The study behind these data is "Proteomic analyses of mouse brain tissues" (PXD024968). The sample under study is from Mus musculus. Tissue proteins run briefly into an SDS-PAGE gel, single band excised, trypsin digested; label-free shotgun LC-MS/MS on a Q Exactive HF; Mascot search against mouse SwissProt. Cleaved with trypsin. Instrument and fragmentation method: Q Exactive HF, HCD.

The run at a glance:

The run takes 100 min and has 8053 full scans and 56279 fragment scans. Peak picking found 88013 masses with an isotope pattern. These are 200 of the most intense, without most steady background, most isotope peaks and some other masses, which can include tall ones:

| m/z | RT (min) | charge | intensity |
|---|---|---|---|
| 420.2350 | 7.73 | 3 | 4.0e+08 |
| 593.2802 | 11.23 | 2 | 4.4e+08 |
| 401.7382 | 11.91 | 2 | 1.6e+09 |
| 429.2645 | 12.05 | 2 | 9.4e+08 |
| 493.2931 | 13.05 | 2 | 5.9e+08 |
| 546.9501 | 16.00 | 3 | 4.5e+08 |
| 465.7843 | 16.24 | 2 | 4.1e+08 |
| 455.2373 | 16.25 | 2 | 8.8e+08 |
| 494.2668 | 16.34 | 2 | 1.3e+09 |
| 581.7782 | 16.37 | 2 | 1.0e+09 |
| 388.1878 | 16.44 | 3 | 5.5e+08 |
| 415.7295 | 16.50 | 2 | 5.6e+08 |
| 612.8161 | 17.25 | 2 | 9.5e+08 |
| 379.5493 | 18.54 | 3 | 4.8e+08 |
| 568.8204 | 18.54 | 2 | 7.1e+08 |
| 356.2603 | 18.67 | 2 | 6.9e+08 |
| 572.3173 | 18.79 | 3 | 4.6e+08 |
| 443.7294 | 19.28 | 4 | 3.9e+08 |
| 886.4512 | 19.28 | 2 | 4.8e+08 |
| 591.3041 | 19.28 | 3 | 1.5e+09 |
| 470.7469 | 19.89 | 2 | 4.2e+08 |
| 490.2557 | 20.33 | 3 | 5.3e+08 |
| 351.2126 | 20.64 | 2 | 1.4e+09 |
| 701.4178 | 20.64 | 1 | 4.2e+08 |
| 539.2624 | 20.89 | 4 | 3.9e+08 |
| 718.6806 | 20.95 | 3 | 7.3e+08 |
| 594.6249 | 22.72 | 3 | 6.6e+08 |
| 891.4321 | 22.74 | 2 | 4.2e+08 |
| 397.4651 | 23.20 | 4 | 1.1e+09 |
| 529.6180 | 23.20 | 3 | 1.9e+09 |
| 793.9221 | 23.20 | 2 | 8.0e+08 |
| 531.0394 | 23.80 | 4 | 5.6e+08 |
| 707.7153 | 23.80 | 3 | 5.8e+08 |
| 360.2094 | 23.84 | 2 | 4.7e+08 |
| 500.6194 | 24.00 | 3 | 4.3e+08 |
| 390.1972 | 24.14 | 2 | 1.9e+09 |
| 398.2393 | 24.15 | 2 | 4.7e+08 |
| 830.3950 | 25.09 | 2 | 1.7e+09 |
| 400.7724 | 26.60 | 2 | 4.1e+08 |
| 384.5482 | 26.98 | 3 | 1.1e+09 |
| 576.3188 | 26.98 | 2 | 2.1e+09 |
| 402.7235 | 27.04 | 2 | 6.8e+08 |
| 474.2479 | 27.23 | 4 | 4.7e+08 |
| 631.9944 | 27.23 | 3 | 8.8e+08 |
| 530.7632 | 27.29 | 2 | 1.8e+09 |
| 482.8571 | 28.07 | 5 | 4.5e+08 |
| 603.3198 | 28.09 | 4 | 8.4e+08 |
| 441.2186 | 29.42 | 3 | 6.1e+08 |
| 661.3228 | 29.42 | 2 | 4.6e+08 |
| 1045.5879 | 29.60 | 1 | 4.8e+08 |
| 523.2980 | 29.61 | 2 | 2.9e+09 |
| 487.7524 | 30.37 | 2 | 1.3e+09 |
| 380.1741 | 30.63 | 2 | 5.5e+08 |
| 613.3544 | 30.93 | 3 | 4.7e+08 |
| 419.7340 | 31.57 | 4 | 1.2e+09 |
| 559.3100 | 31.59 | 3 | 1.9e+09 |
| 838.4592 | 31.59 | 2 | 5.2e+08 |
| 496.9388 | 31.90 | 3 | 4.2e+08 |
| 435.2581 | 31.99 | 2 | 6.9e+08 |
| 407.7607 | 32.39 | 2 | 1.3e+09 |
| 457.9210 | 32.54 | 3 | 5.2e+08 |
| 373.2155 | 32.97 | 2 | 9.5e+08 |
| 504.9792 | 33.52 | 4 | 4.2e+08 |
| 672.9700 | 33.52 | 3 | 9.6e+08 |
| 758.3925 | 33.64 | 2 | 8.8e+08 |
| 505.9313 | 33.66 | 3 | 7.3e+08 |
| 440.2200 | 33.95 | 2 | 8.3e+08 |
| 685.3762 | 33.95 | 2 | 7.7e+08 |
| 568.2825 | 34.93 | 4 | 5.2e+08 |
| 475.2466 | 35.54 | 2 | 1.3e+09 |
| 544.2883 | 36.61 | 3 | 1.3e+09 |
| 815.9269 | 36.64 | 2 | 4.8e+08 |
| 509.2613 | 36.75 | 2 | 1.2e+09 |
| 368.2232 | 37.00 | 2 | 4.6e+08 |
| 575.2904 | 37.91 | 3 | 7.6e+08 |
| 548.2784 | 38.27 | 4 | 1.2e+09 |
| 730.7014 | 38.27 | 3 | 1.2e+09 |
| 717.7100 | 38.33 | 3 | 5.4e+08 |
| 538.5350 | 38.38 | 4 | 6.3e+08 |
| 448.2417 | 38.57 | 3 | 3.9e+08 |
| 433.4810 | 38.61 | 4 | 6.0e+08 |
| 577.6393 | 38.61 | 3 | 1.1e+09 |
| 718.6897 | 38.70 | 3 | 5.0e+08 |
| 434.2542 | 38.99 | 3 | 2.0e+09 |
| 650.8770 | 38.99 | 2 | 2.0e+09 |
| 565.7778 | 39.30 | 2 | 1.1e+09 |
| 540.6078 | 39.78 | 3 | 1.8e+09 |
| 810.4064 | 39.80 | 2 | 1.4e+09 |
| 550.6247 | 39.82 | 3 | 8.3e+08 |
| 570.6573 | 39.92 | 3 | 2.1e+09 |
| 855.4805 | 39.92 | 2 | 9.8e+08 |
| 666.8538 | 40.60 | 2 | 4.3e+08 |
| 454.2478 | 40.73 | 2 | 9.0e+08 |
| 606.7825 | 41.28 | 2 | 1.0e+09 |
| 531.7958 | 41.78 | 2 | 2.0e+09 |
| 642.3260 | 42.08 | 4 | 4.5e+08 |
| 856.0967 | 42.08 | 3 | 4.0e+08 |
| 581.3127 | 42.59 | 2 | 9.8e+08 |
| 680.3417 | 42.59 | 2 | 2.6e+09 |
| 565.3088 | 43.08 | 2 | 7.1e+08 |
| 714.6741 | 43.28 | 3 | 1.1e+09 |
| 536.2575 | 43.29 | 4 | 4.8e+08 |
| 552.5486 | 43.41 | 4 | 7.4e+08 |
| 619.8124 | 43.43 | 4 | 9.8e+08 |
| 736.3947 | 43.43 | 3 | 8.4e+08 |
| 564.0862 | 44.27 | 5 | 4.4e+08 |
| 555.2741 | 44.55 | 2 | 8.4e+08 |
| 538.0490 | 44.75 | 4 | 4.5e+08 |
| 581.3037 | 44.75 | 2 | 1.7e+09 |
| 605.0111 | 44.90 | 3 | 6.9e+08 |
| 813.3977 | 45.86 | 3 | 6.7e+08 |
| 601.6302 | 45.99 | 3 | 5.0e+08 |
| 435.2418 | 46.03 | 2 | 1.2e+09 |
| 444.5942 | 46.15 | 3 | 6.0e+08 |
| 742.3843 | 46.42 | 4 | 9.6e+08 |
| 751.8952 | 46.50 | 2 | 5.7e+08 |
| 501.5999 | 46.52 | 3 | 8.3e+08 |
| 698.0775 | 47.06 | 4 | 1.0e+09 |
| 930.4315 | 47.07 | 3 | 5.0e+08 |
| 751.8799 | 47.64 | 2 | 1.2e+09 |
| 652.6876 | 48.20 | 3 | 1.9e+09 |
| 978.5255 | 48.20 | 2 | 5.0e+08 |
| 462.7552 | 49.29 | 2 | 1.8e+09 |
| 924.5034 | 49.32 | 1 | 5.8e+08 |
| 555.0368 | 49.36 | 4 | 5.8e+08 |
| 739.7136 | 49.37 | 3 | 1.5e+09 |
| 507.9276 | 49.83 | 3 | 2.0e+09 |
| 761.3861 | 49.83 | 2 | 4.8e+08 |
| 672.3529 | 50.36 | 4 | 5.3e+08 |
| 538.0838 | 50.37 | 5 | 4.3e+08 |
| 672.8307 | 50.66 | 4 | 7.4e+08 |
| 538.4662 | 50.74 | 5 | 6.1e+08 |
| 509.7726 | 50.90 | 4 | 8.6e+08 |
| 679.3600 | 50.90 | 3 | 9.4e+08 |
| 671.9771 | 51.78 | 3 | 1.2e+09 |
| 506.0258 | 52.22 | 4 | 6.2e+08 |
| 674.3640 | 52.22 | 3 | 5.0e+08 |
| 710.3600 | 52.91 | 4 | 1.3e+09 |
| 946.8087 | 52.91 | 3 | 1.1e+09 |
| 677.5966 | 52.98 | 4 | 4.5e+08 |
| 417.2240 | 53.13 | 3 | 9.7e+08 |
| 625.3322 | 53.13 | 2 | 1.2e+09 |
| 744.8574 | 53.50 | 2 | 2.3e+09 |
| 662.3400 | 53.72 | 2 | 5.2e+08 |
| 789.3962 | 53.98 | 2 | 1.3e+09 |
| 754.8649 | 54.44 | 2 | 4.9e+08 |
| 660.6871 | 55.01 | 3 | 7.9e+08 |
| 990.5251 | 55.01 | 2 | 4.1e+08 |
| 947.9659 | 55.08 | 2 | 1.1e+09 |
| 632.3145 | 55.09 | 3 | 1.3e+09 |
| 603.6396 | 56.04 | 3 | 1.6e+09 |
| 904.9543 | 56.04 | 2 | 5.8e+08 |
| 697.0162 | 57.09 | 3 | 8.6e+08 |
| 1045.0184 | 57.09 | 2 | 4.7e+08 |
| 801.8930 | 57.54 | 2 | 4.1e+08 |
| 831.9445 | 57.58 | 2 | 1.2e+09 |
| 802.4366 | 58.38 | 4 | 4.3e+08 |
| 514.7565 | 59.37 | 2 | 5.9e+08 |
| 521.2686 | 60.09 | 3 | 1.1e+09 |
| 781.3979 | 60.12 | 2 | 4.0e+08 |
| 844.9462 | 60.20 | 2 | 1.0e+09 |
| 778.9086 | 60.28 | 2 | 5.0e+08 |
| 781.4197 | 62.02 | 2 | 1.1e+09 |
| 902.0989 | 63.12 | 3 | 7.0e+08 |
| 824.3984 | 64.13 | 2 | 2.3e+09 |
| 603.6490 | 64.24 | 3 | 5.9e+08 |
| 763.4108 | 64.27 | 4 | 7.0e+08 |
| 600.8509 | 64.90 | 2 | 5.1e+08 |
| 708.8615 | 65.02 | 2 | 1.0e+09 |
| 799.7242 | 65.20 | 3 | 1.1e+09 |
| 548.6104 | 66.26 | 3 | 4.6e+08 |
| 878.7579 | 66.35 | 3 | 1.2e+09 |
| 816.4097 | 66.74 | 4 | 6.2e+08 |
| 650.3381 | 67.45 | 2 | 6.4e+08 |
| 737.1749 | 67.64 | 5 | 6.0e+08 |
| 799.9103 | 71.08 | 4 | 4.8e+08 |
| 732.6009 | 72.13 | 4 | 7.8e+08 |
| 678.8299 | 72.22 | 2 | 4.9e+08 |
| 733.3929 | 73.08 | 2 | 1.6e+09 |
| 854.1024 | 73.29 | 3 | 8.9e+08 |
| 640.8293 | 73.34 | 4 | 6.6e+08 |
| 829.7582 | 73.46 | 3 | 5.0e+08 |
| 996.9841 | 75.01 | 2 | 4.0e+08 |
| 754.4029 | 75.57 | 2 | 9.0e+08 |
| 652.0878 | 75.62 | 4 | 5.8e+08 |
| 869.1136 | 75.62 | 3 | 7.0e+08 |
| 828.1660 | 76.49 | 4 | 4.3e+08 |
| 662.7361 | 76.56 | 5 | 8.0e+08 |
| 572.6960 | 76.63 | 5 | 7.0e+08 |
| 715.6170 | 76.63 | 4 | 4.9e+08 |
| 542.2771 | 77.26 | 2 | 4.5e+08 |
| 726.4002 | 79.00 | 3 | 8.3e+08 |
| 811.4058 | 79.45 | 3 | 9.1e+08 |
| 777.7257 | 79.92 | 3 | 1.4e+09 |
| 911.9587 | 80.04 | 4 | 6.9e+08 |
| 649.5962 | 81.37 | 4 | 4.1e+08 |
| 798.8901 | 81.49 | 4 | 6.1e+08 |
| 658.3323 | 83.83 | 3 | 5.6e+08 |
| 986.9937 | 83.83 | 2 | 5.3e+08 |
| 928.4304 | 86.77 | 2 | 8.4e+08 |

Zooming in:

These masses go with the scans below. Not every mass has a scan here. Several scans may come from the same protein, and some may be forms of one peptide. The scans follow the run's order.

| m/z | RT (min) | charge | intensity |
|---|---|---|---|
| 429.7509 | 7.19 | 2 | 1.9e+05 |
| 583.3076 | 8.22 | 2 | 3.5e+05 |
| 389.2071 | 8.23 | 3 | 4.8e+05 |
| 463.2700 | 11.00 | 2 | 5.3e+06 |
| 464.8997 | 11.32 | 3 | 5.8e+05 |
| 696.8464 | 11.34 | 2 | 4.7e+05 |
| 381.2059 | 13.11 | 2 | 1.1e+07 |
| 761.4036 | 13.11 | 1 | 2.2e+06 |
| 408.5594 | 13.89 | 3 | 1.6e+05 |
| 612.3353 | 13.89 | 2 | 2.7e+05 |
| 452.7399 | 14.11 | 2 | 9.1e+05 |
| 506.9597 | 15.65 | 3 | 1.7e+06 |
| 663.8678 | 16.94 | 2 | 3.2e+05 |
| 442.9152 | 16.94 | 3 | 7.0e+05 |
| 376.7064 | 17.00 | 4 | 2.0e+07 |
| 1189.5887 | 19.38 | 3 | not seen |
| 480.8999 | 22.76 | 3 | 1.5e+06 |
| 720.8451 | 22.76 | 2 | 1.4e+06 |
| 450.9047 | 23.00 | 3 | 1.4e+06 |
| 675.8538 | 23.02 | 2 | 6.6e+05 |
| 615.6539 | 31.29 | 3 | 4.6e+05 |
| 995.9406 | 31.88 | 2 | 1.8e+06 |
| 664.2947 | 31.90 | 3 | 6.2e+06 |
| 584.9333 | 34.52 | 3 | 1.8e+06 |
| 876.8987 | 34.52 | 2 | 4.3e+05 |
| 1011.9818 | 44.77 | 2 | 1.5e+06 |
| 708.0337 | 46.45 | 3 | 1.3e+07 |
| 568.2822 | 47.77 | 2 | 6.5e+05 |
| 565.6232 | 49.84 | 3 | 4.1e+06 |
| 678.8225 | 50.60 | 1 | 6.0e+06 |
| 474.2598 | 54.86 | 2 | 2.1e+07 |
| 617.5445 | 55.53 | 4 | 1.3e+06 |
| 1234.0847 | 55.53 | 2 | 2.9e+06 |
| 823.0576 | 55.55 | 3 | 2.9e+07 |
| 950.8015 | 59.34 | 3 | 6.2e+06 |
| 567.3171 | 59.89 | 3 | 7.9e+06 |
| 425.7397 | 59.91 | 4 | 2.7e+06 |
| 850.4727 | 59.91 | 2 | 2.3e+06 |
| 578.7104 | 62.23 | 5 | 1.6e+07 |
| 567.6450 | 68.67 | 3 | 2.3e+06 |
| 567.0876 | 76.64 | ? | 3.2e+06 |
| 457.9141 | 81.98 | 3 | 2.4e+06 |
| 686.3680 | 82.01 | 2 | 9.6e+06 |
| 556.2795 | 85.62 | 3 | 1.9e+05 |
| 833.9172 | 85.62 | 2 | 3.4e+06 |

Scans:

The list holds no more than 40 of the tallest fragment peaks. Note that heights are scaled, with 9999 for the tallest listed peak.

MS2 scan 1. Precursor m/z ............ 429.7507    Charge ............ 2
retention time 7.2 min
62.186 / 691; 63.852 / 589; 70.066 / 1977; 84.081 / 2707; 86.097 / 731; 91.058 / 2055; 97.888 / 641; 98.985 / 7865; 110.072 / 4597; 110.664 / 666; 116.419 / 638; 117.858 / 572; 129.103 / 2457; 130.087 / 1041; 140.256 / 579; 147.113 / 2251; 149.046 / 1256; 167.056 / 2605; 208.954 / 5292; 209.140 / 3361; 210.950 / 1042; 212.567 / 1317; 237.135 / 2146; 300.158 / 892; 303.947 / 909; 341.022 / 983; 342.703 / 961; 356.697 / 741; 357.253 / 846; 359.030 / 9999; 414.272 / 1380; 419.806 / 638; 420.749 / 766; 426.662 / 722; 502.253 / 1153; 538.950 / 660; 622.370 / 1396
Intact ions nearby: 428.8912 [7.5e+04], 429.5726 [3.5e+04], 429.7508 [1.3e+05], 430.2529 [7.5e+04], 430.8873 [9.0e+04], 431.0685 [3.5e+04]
Fragment assignments: {"147.113": "y1", "357.253": "y3", "414.272": "y4", "622.370": "y6", "237.135": "b2", "502.253": "b5", "300.158": "b6^2", "356.697": "b7^2", "129.103": "y1-H2O", "130.087": "y1-NH3", "209.140": "a2", "420.749": "precursor-H2O^2", "70.066": "imm(P)", "84.081": "imm(K-NH3)", "86.097": "imm(L/I)", "110.072": "imm(H)"}
Candidate sequences:
  HVAHGPLK - confident

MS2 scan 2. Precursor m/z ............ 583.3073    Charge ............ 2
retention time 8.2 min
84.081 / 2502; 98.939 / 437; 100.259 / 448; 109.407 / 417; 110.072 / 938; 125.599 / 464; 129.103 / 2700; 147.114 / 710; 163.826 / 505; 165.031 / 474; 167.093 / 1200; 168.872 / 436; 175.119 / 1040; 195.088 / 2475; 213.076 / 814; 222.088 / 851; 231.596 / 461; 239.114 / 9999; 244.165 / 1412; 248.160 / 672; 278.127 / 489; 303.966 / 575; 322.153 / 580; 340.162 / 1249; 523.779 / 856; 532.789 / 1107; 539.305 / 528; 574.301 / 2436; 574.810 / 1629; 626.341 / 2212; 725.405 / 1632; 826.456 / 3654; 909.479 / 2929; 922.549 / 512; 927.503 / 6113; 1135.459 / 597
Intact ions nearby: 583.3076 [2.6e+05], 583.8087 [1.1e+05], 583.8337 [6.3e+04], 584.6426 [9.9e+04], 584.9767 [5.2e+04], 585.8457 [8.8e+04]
Fragment assignments: {"175.119": "y1", "539.305": "y5", "626.341": "y6", "725.405": "y7", "826.456": "y8", "927.503": "y9", "532.789": "y10^2", "239.114": "b2", "340.162": "b3", "523.779": "y10-H2O^2", "322.153": "b3-H2O", "574.301": "precursor-H2O^2", "110.072": "imm(H)"}
Candidate sequences:
  THTTVSGVAHR - confident

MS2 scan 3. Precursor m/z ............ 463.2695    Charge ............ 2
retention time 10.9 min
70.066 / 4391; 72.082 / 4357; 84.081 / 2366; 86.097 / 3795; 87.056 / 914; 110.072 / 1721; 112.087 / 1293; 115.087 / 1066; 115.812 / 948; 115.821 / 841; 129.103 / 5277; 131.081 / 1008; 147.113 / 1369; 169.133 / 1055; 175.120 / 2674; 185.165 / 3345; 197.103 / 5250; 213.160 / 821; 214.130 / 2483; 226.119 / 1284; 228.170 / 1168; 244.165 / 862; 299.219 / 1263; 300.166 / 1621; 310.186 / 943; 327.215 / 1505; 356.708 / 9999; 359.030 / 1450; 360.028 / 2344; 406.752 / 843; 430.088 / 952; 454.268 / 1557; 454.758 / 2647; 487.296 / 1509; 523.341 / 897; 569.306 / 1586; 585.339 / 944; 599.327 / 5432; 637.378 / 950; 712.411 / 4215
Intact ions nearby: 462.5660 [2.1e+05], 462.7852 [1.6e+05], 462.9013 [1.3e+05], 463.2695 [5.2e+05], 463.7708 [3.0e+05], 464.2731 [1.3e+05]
Fragment assignments: {"175.120": "y1", "599.327": "y5", "300.166": "y5^2", "712.411": "y6", "356.708": "y6^2", "214.130": "b2", "327.215": "b3", "523.341": "b5", "637.378": "b6", "197.103": "b2-NH3", "310.186": "b3-NH3", "299.219": "a3", "454.268": "precursor-H2O^2", "454.758": "precursor-NH3^2", "70.066": "imm(P)", "72.082": "imm(V)", "86.097": "imm(L/I)", "87.056": "imm(N)", "112.087": "imm(R-NH3)"}
Candidate sequences:
  GRIPVNNR - confident

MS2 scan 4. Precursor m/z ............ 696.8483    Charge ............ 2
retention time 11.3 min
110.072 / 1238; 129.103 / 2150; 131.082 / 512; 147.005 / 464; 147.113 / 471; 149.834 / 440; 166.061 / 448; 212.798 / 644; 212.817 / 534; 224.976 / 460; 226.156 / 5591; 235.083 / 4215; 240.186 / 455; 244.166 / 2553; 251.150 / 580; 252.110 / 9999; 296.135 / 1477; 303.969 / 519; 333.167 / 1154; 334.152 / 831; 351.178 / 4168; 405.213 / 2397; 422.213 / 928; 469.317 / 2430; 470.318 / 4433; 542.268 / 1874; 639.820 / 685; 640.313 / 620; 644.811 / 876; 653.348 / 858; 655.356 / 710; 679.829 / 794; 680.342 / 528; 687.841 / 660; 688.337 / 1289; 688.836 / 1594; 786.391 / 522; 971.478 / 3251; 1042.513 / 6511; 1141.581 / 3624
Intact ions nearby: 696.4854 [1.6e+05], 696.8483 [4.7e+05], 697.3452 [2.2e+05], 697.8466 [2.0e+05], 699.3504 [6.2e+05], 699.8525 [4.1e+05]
Fragment assignments: {"147.113": "y1", "405.213": "y5", "542.268": "y6", "655.356": "y7", "786.391": "y8", "971.478": "y10", "1042.513": "y11", "1141.581": "y12", "639.820": "y13^2", "252.110": "b2", "351.178": "b3", "422.213": "b4", "129.103": "y1-H2O", "235.083": "b2-NH3", "333.167": "b3-H2O", "334.152": "b3-NH3", "687.841": "precursor-H2O^2", "688.337": "precursor-NH3^2", "251.150": "internal-LH", "110.072": "imm(H)", "688.836": "precursor-NH3^2 iso1"}
Candidate sequences:
  NHVAGQMLHGGGSK - fairly confident

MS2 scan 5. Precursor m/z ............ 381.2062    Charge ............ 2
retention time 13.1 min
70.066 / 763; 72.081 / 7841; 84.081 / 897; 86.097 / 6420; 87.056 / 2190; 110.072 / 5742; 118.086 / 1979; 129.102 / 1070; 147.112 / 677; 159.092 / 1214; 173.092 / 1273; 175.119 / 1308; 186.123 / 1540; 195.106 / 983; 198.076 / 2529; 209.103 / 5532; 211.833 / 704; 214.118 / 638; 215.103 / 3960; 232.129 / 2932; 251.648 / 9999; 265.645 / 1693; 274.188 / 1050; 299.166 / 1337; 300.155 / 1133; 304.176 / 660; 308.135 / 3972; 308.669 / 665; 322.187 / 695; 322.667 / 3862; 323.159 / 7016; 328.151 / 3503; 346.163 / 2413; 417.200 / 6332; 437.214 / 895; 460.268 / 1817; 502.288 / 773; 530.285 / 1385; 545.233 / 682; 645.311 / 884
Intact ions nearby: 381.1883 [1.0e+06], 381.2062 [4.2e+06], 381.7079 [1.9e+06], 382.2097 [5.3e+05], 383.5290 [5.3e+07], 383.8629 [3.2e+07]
Fragment assignments: {"118.086": "y1", "232.129": "y2", "209.103": "b2", "346.163": "b3", "417.200": "b4", "530.285": "b5", "265.645": "b5^2", "322.667": "b6^2", "214.118": "y2-H2O", "215.103": "y2-NH3", "328.151": "b3-H2O", "502.288": "a5", "322.187": "internal-HAI", "72.081": "imm(V)", "86.097": "imm(L/I)", "87.056": "imm(N)", "110.072": "imm(H)"}
Candidate sequences:
  HAHAINV - confident

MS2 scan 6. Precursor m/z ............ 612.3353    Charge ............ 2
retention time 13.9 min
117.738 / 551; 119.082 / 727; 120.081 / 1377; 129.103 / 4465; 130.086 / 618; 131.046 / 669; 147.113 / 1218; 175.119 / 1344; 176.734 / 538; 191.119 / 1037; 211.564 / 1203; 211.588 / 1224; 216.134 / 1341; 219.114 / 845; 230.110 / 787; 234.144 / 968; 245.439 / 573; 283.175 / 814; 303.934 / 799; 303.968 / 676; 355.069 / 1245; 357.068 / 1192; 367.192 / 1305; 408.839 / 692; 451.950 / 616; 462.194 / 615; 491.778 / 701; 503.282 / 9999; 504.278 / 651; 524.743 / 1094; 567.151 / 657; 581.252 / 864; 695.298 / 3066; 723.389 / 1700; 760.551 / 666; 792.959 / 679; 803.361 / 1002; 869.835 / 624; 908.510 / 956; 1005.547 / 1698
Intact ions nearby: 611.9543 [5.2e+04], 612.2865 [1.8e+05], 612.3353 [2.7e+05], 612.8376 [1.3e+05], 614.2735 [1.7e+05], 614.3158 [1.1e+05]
Fragment assignments: {"147.113": "y1", "234.144": "y2", "723.389": "y7", "908.510": "y9", "1005.547": "y10", "503.282": "y10^2", "219.114": "b2", "129.103": "y1-H2O", "130.086": "y1-NH3", "216.134": "y2-H2O", "191.119": "a2", "283.175": "internal-PGK", "120.081": "imm(F)"}
Candidate sequences:
  FAPGKSTTTVSK - fairly confident

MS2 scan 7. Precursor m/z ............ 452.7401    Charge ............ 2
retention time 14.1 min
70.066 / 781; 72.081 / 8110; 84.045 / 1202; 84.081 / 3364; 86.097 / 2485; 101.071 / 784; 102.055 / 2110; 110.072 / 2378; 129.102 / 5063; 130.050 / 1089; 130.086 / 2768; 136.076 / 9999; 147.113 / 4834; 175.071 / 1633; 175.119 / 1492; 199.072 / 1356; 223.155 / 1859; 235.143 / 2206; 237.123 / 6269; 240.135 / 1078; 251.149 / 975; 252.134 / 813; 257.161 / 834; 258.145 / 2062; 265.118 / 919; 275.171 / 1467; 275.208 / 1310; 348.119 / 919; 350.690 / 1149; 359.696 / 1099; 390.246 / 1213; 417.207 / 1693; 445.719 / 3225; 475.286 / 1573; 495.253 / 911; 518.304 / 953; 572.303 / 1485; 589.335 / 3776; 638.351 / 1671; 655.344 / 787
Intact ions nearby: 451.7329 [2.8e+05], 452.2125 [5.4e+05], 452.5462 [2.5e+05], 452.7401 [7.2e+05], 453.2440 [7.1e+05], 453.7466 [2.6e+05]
Fragment assignments: {"147.113": "y1", "275.171": "y2", "475.286": "y4", "589.335": "y5", "129.102": "y1-H2O", "130.086": "y1-NH3", "257.161": "y2-H2O", "258.145": "y2-NH3", "572.303": "y5-NH3", "199.072": "b2-H2O", "102.055": "a1", "72.081": "imm(V)", "84.045": "imm(E-H2O)", "84.081": "imm(K-NH3)", "86.097": "imm(L/I)", "101.071": "imm(Q)"}
Candidate sequences:
  ESVNSIQK - confident

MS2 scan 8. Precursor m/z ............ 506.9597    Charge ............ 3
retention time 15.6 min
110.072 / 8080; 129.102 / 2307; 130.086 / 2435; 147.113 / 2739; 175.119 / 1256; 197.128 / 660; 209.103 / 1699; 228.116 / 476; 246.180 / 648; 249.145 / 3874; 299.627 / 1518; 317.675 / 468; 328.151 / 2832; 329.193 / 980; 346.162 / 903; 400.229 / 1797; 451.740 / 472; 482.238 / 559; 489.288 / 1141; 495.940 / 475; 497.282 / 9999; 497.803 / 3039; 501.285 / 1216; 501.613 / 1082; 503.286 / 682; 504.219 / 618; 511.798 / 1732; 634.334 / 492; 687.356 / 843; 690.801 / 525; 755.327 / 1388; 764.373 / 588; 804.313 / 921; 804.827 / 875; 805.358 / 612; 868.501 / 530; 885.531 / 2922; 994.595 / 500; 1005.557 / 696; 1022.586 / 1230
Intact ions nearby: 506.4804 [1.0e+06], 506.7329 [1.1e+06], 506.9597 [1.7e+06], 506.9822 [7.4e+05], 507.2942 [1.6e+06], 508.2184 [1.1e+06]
Fragment assignments: {"175.119": "y1", "329.193": "y3", "400.229": "y4", "497.282": "y5", "249.145": "y5^2", "317.675": "y6^2", "885.531": "b7", "1022.586": "b8", "511.798": "b8^2", "868.501": "b7-NH3", "1005.557": "b8-NH3", "503.286": "b8-NH3^2", "994.595": "a8", "501.285": "precursor-NH3^3", "110.072": "imm(H)"}
Candidate sequences:
  KLRPLYNHPAGPR - fairly confident

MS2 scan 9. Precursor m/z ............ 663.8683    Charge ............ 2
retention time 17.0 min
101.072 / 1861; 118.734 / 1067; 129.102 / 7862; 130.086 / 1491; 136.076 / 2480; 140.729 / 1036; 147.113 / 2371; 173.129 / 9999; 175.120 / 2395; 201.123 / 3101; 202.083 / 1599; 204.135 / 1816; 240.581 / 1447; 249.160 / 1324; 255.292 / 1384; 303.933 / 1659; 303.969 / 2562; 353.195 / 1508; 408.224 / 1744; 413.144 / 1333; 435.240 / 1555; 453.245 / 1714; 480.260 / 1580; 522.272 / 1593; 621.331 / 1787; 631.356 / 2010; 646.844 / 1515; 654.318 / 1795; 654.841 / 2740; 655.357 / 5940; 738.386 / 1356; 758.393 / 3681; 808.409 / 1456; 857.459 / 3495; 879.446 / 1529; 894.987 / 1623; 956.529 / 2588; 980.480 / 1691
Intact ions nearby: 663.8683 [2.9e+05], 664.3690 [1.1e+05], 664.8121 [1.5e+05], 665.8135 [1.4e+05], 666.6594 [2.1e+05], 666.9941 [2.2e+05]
Fragment assignments: {"147.113": "y1", "204.135": "y2", "408.224": "y4", "522.272": "y5", "621.331": "y6", "758.393": "y7", "857.459": "y8", "956.529": "y9", "129.102": "y1-H2O", "130.086": "y1-NH3", "353.195": "b3-H2O", "453.245": "b4-NH3", "480.260": "b9-NH3^2", "101.072": "a1", "655.357": "precursor-NH3^2"}
Candidate sequences:
  QNKVVHVNGFGK - confident

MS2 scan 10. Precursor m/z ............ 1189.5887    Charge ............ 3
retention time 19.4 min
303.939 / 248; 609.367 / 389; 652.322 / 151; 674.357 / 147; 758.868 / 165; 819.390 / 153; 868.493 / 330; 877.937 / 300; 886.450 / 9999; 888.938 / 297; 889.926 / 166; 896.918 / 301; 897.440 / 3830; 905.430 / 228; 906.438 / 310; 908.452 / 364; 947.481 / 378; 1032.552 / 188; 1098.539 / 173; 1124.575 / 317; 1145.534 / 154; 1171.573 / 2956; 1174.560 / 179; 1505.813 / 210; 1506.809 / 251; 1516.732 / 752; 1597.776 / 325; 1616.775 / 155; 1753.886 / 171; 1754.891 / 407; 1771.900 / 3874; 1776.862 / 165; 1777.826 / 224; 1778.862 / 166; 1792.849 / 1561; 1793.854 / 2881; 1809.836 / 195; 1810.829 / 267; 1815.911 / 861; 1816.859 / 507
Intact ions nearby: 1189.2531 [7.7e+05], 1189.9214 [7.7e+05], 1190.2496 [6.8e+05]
Fragment assignments: none
Candidate sequences: unknown

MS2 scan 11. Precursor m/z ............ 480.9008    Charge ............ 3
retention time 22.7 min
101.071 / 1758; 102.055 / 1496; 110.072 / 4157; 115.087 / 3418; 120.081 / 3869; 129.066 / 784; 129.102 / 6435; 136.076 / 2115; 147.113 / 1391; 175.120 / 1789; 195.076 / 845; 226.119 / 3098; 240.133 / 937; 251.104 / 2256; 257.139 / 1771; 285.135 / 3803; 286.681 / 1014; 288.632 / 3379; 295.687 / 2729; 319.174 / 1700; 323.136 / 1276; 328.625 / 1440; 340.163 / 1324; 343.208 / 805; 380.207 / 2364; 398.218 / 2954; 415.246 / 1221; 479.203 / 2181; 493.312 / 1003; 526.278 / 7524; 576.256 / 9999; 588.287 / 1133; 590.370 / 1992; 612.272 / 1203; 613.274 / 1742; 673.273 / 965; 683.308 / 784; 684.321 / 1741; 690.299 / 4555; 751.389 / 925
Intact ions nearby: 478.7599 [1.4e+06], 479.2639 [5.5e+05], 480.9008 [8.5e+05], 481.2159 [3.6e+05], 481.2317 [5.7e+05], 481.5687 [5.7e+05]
Fragment assignments: {"175.120": "y1", "319.174": "y3", "479.203": "y4", "576.256": "y5", "288.632": "y5^2", "690.299": "y6", "285.135": "b2", "398.218": "b3", "526.278": "b4", "751.389": "b6", "673.273": "y6-NH3", "380.207": "b3-H2O", "257.139": "a2", "226.119": "internal-QP", "340.163": "internal-PQN", "101.071": "imm(Q)", "110.072": "imm(H)", "120.081": "imm(F)"}
Candidate sequences:
  HFIQPQNPC(+57.02)GSR - fairly confident

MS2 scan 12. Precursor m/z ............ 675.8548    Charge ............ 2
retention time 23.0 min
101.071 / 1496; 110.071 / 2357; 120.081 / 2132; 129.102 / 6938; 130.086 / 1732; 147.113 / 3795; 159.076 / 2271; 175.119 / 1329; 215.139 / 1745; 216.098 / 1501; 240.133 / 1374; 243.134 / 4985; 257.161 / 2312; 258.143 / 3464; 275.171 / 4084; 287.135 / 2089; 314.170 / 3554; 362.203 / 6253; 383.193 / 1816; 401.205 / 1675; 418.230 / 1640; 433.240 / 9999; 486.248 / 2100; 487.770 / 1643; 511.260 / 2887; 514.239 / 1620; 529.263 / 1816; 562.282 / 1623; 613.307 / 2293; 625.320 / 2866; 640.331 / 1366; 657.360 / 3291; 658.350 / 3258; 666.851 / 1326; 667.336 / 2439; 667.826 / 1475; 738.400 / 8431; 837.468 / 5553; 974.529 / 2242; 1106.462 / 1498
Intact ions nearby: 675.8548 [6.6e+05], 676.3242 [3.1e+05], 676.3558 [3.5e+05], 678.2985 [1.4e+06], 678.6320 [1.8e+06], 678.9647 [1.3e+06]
Fragment assignments: {"175.119": "y1", "625.320": "y6", "738.400": "y7", "837.468": "y8", "974.529": "y9", "487.770": "y9^2", "640.331": "y12^2", "514.239": "b5", "613.307": "b6", "101.071": "a2", "486.248": "a5", "666.851": "precursor-H2O^2", "667.336": "precursor-NH3^2", "110.071": "imm(H)", "120.081": "imm(F)"}
Candidate sequences:
  AGFTHVLNAAHGR - confident

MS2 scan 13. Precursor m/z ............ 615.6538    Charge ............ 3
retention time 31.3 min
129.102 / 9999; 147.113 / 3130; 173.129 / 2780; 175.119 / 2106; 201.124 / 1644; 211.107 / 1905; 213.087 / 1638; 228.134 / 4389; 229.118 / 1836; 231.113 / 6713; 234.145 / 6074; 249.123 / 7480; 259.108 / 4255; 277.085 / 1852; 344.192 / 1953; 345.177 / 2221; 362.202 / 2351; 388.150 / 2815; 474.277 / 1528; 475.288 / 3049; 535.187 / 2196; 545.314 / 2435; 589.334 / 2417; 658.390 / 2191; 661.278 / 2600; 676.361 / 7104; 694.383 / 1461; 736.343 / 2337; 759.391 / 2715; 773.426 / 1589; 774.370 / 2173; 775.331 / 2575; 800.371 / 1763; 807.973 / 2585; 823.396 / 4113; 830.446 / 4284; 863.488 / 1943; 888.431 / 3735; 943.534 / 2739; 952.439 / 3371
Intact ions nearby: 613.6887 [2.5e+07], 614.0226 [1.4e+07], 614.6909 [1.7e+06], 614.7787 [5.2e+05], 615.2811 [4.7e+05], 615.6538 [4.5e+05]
Fragment assignments: {"175.119": "y1", "474.277": "y4", "545.314": "y5", "773.426": "y7", "830.446": "y8", "943.534": "y9", "661.278": "b6", "345.177": "a3"}
Candidate sequences:
  KDESNSIQLGDLAGNKR - confident

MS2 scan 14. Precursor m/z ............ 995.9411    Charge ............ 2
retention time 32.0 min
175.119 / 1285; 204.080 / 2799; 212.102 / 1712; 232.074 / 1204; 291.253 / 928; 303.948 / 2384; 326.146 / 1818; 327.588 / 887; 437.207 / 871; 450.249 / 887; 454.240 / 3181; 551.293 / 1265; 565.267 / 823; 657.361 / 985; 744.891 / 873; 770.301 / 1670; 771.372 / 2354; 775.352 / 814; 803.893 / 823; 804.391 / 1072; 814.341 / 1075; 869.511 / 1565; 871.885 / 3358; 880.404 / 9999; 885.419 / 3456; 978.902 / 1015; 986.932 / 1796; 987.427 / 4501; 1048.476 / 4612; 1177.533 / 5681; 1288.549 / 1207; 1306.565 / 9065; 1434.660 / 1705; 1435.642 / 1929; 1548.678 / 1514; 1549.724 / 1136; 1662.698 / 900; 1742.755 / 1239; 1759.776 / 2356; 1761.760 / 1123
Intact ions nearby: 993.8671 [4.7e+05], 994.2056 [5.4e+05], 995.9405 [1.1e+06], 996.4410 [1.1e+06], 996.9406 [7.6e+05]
Fragment assignments: {"175.119": "y1", "450.249": "y4", "551.293": "y5", "771.372": "y7", "885.419": "y8", "1048.476": "y9", "1177.533": "y10", "1306.565": "y11", "1434.660": "y12", "1548.678": "y13", "1759.776": "y15", "880.404": "y15^2", "232.074": "b2", "814.341": "b7", "1288.549": "y11-H2O", "1742.755": "y15-NH3", "871.885": "y15-NH3^2", "204.080": "a2", "986.932": "precursor-H2O^2", "987.427": "precursor-NH3^2", "212.102": "internal-PN", "326.146": "internal-PNN", "454.240": "internal-PNNK"}
Candidate sequences:
  C(+57.02)APNNKEEYNGYTGAFR - confident

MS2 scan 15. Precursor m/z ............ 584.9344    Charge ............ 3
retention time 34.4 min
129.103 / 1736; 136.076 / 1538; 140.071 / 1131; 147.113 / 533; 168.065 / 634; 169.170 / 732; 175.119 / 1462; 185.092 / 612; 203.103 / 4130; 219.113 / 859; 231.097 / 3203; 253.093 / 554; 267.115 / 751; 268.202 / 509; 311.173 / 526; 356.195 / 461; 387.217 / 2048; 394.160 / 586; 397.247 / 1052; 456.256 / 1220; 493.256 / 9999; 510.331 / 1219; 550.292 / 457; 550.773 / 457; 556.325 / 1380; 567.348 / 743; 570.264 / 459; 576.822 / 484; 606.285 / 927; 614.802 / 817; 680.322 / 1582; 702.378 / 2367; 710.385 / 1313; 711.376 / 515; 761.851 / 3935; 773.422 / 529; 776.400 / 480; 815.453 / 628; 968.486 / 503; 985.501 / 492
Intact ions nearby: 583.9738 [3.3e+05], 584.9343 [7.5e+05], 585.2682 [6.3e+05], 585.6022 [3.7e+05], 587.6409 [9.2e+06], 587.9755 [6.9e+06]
Fragment assignments: {"175.119": "y1", "773.422": "y6", "387.217": "y6^2", "985.501": "y8", "493.256": "y8^2", "550.773": "y9^2", "614.802": "y10^2", "680.322": "y11^2", "761.851": "y12^2", "231.097": "b2", "394.160": "b3", "968.486": "y8-NH3", "606.285": "y10-NH3^2", "203.103": "a2", "136.076": "imm(Y)"}
Candidate sequences:
  TEYMQDPDEEALRR - confident

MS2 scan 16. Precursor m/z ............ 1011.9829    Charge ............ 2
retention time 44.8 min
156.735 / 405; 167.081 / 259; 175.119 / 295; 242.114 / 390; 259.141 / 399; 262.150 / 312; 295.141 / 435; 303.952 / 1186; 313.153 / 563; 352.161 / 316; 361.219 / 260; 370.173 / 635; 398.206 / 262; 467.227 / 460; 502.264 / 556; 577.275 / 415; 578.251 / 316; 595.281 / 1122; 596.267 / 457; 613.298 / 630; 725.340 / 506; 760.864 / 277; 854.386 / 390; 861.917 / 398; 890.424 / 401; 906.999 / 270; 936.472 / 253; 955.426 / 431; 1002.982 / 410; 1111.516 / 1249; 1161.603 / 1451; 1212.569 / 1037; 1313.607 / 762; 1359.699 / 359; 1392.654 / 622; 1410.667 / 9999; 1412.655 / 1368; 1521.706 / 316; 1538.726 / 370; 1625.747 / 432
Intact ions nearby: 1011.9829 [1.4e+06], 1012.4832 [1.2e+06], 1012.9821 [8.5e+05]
Fragment assignments: {"175.119": "y1", "262.150": "y2", "361.219": "y3", "725.340": "y6", "854.386": "y7", "955.426": "y8", "1111.516": "y10", "1212.569": "y11", "1313.607": "y12", "1410.667": "y13", "1538.726": "y14", "1625.747": "y15", "861.917": "y16^2", "890.424": "y17^2", "398.206": "b5", "613.298": "b7", "1392.654": "y13-H2O", "1521.706": "y14-NH3", "760.864": "y14-H2O^2", "467.227": "b6-H2O", "595.281": "b7-H2O", "596.267": "b7-NH3", "1002.982": "precursor-H2O^2", "242.114": "internal-GPS", "295.141": "internal-PSQ-H2O", "313.153": "internal-PSQ", "370.173": "internal-GPSQ"}
Candidate sequences:
  SGVGPSQPTTVGTEC(+57.02)GFVSR - confident

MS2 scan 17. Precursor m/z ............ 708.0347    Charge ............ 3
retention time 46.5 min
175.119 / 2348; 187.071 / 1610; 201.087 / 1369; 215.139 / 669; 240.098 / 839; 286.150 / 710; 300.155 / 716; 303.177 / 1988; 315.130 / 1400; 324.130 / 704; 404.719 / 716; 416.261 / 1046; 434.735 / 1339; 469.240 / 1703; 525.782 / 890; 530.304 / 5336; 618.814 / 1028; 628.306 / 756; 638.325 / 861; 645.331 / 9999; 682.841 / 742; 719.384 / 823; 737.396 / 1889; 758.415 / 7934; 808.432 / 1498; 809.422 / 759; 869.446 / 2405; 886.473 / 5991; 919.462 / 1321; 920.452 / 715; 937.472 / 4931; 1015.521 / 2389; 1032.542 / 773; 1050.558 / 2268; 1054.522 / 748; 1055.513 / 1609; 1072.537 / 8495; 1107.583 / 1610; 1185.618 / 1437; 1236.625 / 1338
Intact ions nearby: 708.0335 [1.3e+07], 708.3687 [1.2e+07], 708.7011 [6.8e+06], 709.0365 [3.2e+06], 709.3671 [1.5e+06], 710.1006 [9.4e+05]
Fragment assignments: {"175.119": "y1", "303.177": "y2", "416.261": "y3", "530.304": "y4", "645.331": "y5", "758.415": "y6", "886.473": "y7", "1015.521": "y8", "638.325": "b6", "1107.583": "b10", "1236.625": "b11", "618.814": "b11^2", "286.150": "y2-NH3", "628.306": "y5-NH3", "869.446": "y7-NH3", "434.735": "y7-H2O^2", "187.071": "internal-AD", "201.087": "internal-AE", "300.155": "internal-VAE", "324.130": "internal-HAD"}
Candidate sequences:
  KHADSVAELREQIDNLQR - leaning

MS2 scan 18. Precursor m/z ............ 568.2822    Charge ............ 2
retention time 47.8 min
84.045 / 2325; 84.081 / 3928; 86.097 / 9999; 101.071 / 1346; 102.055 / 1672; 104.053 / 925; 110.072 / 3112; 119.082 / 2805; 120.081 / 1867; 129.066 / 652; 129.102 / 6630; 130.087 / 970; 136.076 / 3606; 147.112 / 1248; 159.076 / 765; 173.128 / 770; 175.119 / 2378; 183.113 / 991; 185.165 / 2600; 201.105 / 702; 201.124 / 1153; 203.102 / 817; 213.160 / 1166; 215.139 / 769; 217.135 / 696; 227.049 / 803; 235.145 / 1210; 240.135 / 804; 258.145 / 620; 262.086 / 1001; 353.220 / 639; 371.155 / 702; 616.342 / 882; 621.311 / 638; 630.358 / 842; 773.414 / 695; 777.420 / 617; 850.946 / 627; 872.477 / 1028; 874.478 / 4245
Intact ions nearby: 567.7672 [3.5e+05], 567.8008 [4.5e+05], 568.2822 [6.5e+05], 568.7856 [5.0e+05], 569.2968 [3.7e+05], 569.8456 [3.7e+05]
Fragment assignments: {"175.119": "y1", "630.358": "y5", "777.420": "y6", "874.478": "y7", "262.086": "b2", "84.045": "imm(E-H2O)", "86.097": "imm(L/I)", "102.055": "imm(E)", "120.081": "imm(F)"}
Candidate sequences:
  TC(+57.02)PFNIVER - confident

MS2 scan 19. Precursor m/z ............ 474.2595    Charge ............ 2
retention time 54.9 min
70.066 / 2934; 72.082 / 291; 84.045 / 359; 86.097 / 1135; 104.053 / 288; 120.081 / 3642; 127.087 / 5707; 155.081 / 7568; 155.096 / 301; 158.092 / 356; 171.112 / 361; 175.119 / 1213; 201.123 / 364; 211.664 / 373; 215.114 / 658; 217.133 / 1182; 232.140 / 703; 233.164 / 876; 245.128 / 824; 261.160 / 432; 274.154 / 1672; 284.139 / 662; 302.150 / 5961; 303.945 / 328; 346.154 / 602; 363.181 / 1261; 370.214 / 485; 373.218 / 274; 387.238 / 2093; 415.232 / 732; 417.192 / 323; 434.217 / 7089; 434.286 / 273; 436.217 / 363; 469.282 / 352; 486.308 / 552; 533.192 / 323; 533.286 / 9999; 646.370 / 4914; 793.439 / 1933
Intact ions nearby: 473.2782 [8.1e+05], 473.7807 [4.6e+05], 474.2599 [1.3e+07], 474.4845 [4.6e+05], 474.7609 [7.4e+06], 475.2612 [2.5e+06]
Fragment assignments: {"175.119": "y1", "232.140": "y2", "363.181": "y3", "434.217": "y4", "533.286": "y5", "646.370": "y6", "793.439": "y7", "155.081": "b2", "302.150": "b3", "415.232": "b4", "158.092": "y1-NH3", "215.114": "y2-NH3", "346.154": "y3-NH3", "417.192": "y4-NH3", "284.139": "b3-H2O", "127.087": "a2", "274.154": "a3", "387.238": "a4", "171.112": "internal-VA", "217.133": "internal-PF-CO", "233.164": "internal-FL-CO", "245.128": "internal-PF", "261.160": "internal-FL", "70.066": "imm(P)", "72.082": "imm(V)", "86.097": "imm(L/I)", "104.053": "imm(M)", "120.081": "imm(F)"}
Candidate sequences:
  GPFLVAMGR - confident

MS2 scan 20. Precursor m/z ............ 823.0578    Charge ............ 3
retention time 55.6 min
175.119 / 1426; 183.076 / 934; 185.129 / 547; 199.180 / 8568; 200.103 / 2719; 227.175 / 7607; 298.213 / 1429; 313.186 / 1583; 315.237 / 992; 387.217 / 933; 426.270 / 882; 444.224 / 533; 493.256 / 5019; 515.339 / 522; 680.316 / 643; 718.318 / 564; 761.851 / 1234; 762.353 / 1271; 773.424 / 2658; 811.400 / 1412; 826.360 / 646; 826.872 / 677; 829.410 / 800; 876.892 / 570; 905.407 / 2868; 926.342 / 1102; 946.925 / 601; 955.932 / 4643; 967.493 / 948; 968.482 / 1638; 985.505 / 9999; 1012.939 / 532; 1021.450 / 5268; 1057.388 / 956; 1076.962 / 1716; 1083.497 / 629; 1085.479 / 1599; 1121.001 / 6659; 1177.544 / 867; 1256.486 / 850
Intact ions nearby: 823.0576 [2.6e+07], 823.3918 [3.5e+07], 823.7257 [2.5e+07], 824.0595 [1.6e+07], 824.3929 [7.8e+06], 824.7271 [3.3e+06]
Against scan 15, this peptide measures about 714.37 Da heavier. Recurring here: that scan's y1, y6, y6^2, y8, y8^2, y11^2 and y12^2.
Fragment assignments: {"175.119": "y1", "515.339": "y4", "773.424": "y6", "387.217": "y6^2", "985.505": "y8", "493.256": "y8^2", "680.316": "y11^2", "761.851": "y12^2", "876.892": "y14^2", "905.407": "y15^2", "955.932": "y16^2", "1021.450": "y17^2", "1085.479": "y18^2", "1121.001": "y19^2", "1177.544": "y20^2", "227.175": "b2", "298.213": "b3", "426.270": "b4", "967.493": "y8-H2O", "968.482": "y8-NH3", "1083.497": "y9-NH3", "946.925": "y16-H2O^2", "1012.939": "y17-NH3^2", "1076.962": "y18-NH3^2", "199.180": "a2", "185.129": "internal-LA", "200.103": "internal-AQ", "313.186": "internal-LAQ", "444.224": "internal-LAQM", "762.353": "y12^2 iso1"}
Candidate sequences:
  ILAQMTGTEYMQDPDEEALRR - confident

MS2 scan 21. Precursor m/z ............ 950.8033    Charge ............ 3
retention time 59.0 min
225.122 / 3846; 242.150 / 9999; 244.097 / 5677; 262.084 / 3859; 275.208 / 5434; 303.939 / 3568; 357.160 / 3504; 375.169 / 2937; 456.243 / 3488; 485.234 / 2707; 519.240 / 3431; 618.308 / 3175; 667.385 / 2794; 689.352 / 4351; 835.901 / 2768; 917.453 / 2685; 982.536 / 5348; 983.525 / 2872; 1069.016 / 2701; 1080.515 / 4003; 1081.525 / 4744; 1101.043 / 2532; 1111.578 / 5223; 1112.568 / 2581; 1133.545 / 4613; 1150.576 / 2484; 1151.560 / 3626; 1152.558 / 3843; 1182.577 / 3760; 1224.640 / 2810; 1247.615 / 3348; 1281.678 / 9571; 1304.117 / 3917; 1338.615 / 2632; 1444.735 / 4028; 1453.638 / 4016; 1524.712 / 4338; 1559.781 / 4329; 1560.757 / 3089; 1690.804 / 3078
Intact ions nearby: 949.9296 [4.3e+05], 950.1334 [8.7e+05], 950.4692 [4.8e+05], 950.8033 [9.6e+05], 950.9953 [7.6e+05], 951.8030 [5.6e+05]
Fragment assignments: none
Candidate sequences: no confident match

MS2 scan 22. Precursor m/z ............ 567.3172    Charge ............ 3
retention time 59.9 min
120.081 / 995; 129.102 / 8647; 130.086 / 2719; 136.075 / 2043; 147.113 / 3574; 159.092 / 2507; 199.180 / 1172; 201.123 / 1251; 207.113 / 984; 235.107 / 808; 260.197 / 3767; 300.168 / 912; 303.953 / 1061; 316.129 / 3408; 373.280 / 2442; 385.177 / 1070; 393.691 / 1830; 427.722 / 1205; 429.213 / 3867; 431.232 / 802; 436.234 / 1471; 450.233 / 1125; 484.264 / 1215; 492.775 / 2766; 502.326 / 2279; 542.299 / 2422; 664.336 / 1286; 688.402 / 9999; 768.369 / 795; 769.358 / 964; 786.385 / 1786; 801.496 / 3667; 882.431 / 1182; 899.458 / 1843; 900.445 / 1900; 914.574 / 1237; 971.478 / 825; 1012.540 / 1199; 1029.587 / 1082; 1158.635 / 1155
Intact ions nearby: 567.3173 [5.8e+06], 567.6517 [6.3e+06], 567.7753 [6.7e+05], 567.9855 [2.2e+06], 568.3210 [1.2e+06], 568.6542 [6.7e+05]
Fragment assignments: {"147.113": "y1", "260.197": "y2", "373.280": "y3", "502.326": "y4", "688.402": "y5", "801.496": "y6", "914.574": "y7", "1029.587": "y8", "1158.635": "y9", "542.299": "b5", "786.385": "b7", "393.691": "b7^2", "899.458": "b8", "450.233": "b8^2", "1012.540": "b9", "664.336": "b11^2", "129.102": "y1-H2O", "130.086": "y1-NH3", "768.369": "b7-H2O", "769.358": "b7-NH3", "385.177": "b7-NH3^2", "882.431": "b8-NH3", "300.168": "internal-IW", "316.129": "internal-WE", "429.213": "internal-IWE", "159.092": "imm(W)"}
Candidate sequences:
  KNNGKEDLIWEILK - confident

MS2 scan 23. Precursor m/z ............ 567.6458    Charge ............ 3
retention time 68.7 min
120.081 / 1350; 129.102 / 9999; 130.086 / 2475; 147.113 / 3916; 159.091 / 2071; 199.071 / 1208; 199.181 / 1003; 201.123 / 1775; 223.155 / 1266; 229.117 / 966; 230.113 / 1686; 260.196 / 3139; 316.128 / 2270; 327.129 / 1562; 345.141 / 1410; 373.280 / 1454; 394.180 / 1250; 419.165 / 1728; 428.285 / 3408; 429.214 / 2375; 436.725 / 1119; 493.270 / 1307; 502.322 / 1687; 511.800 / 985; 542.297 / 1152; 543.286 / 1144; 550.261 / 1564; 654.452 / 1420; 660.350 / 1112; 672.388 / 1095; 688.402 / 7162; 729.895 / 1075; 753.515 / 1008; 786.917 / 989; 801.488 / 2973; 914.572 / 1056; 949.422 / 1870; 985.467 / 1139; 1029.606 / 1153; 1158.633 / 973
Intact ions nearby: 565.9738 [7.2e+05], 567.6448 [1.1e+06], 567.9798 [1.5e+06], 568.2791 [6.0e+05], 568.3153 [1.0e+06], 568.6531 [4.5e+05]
Compared with scan 22, this peptide measures about 0.99 Da heavier. Shared peaks include that scan's y2, y3, y4, y5, y6, y7, y8 and y9. Moved by the same mass, divided by the ion's charge: that scan's b5 to 543.286, b7^2 to 394.180.
Fragment assignments: {"147.113": "y1", "260.196": "y2", "373.280": "y3", "502.322": "y4", "688.402": "y5", "801.488": "y6", "914.572": "y7", "1029.606": "y8", "1158.633": "y9", "672.388": "y11^2", "729.895": "y12^2", "786.917": "y13^2", "543.286": "b5", "394.180": "b7^2", "129.102": "y1-H2O", "130.086": "y1-NH3", "201.123": "internal-DL-CO", "229.117": "internal-DL", "316.128": "internal-WE", "429.214": "internal-IWE", "542.297": "internal-LIWE", "159.091": "imm(W)"}
Candidate sequences:
  KNN(+0.98)GKEDLIWEILK - fairly confident

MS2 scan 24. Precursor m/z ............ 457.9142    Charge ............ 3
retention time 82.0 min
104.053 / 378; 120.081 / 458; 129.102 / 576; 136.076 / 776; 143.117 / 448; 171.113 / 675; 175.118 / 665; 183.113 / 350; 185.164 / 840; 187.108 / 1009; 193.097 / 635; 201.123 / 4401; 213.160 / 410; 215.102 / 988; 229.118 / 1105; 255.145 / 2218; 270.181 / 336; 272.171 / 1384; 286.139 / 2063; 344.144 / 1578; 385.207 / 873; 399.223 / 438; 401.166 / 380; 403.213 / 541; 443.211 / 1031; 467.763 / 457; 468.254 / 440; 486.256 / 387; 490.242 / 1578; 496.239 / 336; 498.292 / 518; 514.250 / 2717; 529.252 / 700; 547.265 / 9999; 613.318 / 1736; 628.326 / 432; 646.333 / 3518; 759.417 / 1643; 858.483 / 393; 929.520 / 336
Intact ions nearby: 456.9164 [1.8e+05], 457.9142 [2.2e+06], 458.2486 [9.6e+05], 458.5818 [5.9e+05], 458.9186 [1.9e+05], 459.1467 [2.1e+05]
Fragment assignments: {"175.118": "y1", "272.171": "y2", "403.213": "y3", "490.242": "y4", "547.265": "y5", "646.333": "y6", "759.417": "y7", "858.483": "y8", "929.520": "y9", "229.118": "b2", "344.144": "b3", "443.211": "b4", "514.250": "b5", "613.318": "b6", "255.145": "y2-NH3", "529.252": "y5-H2O", "628.326": "y6-H2O", "496.239": "b5-H2O", "201.123": "a2", "486.256": "a5", "143.117": "internal-VA-CO", "171.113": "internal-VA", "185.164": "internal-VL-CO", "187.108": "internal-DV-CO", "213.160": "internal-VL", "215.102": "internal-DV", "270.181": "internal-VAV", "286.139": "internal-DVA", "385.207": "internal-DVAV", "399.223": "internal-LDVA", "104.053": "imm(M)"}
Candidate sequences:
  DLDVAVLVGSMPR - confident

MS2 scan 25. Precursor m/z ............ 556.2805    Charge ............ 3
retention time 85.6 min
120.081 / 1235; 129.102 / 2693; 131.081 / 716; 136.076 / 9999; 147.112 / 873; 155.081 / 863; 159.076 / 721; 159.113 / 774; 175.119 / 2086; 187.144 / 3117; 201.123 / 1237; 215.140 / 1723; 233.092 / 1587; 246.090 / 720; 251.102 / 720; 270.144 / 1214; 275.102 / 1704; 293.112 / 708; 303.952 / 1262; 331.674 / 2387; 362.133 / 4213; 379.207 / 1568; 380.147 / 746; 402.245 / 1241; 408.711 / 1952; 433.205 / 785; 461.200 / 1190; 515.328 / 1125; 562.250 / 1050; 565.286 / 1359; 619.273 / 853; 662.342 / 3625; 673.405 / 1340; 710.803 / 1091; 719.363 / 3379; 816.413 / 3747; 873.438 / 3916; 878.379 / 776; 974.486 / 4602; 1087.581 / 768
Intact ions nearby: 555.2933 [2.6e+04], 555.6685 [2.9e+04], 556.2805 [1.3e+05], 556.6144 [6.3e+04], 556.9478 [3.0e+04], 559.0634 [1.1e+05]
Fragment assignments: {"175.119": "y1", "379.207": "y3", "565.286": "y4", "662.342": "y5", "331.674": "y5^2", "719.363": "y6", "816.413": "y7", "408.711": "y7^2", "873.438": "y8", "974.486": "y9", "293.112": "b2", "380.147": "b3", "275.102": "b2-H2O", "362.133": "b3-H2O", "461.200": "b4-H2O", "562.250": "b5-H2O", "131.081": "internal-TG-CO", "155.081": "internal-GP", "159.076": "internal-TG", "187.144": "internal-TL-CO", "201.123": "internal-VT", "215.140": "internal-TL", "233.092": "internal-YS-H2O", "251.102": "internal-YS", "120.081": "imm(F)", "136.076": "imm(Y)"}
Candidate sequences:
  (+42.01)-SYSVTLTGPGPWGFR - confident

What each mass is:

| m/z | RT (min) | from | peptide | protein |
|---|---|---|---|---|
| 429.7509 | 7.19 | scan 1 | HVAHGPLK | Map4 |
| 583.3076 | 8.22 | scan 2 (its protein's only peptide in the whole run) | THTTVSGVAHR | Pccb (rests on one peptide) |
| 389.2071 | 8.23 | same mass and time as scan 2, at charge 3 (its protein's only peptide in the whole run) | THTTVSGVAHR | Pccb (rests on one peptide) |
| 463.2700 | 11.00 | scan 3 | GRIPVNNR | Dld |
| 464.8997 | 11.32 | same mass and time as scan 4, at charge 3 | NHVAGQMLHGGGSK | Crat |
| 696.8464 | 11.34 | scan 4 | NHVAGQMLHGGGSK | Crat |
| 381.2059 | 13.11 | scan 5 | HAHAINV | Ldb3 |
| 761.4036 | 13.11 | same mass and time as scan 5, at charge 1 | HAHAINV | Ldb3 |
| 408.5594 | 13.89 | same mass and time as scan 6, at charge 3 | FAPGKSTTTVSK | Ldb3 |
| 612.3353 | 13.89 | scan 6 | FAPGKSTTTVSK | Ldb3 |
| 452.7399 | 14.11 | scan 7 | ESVNSIQK | Crat |
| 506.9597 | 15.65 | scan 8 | KLRPLYNHPAGPR | Mpc2 |
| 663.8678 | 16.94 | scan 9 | QNKVVHVNGFGK | Dld |
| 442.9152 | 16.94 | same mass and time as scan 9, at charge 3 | QNKVVHVNGFGK | Dld |
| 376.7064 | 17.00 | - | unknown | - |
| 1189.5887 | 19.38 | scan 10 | unknown | - |
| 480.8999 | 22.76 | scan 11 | HFIQPQNPC(+57.02)GSR | Myot |
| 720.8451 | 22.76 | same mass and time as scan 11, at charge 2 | HFIQPQNPC(+57.02)GSR | Myot |
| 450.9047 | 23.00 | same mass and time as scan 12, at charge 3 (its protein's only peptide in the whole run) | AGFTHVLNAAHGR | Dusp29 (rests on one peptide) |
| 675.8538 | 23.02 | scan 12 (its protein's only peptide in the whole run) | AGFTHVLNAAHGR | Dusp29 (rests on one peptide) |
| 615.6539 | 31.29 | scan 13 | KDESNSIQLGDLAGNKR | Map4 |
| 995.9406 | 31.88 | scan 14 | C(+57.02)APNNKEEYNGYTGAFR | Tf |
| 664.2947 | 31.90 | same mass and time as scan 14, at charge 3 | C(+57.02)APNNKEEYNGYTGAFR | Tf |
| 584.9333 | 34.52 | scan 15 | TEYMQDPDEEALRR | Ldb3 |
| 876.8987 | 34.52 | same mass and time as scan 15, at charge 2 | TEYMQDPDEEALRR | Ldb3 |
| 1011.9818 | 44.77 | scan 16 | SGVGPSQPTTVGTEC(+57.02)GFVSR | Map4 |
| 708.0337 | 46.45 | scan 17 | KHADSVAELREQIDNLQR (uncertain) | - |
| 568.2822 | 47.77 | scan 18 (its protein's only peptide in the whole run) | TC(+57.02)PFNIVER | Fbxo40 (rests on one peptide) |
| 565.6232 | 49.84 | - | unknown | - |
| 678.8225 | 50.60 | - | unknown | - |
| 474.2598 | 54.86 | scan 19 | GPFLVAMGR | Ldb3 |
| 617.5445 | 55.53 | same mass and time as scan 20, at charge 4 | ILAQMTGTEYMQDPDEEALRR | Ldb3 |
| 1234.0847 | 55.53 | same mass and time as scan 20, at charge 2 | ILAQMTGTEYMQDPDEEALRR | Ldb3 |
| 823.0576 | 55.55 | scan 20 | ILAQMTGTEYMQDPDEEALRR | Ldb3 |
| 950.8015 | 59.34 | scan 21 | unknown | - |
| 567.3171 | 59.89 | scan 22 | KNNGKEDLIWEILK | Tf |
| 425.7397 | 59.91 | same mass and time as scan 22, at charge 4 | KNNGKEDLIWEILK | Tf |
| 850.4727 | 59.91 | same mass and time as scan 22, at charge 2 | KNNGKEDLIWEILK | Tf |
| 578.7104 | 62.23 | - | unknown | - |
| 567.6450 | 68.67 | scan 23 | KNN(+0.98)GKEDLIWEILK | Tf |
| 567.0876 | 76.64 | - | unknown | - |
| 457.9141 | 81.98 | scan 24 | DLDVAVLVGSMPR | Mdh1 |
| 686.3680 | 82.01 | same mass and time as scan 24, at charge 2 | DLDVAVLVGSMPR | Mdh1 |
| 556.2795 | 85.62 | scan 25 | (+42.01)-SYSVTLTGPGPWGFR | Ldb3 |
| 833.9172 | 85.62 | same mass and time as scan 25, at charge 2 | (+42.01)-SYSVTLTGPGPWGFR | Ldb3 |

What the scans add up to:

- Scans 1, 13 and 16: 3 peptides of Microtubule-associated protein (Map4, A0A0G2JFH2). These scans cover residues 163-190 and 620-636 of its 1441 residues.
- Scans 3 and 9: 2 peptides of Dihydrolipoyl dehydrogenase, mitochondrial (Dld, O08749). These scans cover residues 144-155 and 335-342 of its 509 residues.
- Scans 4 and 7: 2 peptides of Carnitine O-acetyltransferase (Crat, P47934). These scans cover residues 274-281 and 302-315 of its 626 residues.
- Scans 5, 6, 15, 19, 20 and 25: 6 peptides of LIM domain-binding protein 3 (Ldb3, Q9JKS4). These scans cover residues 2-16, 274-294, 496-507, 556-564 and 717-723 of its 723 residues.
- Scans 14, 22 and 23: 2 peptides of Serotransferrin (Tf, Q921I1). These scans cover residues 274-287 and 526-542 of its 697 residues.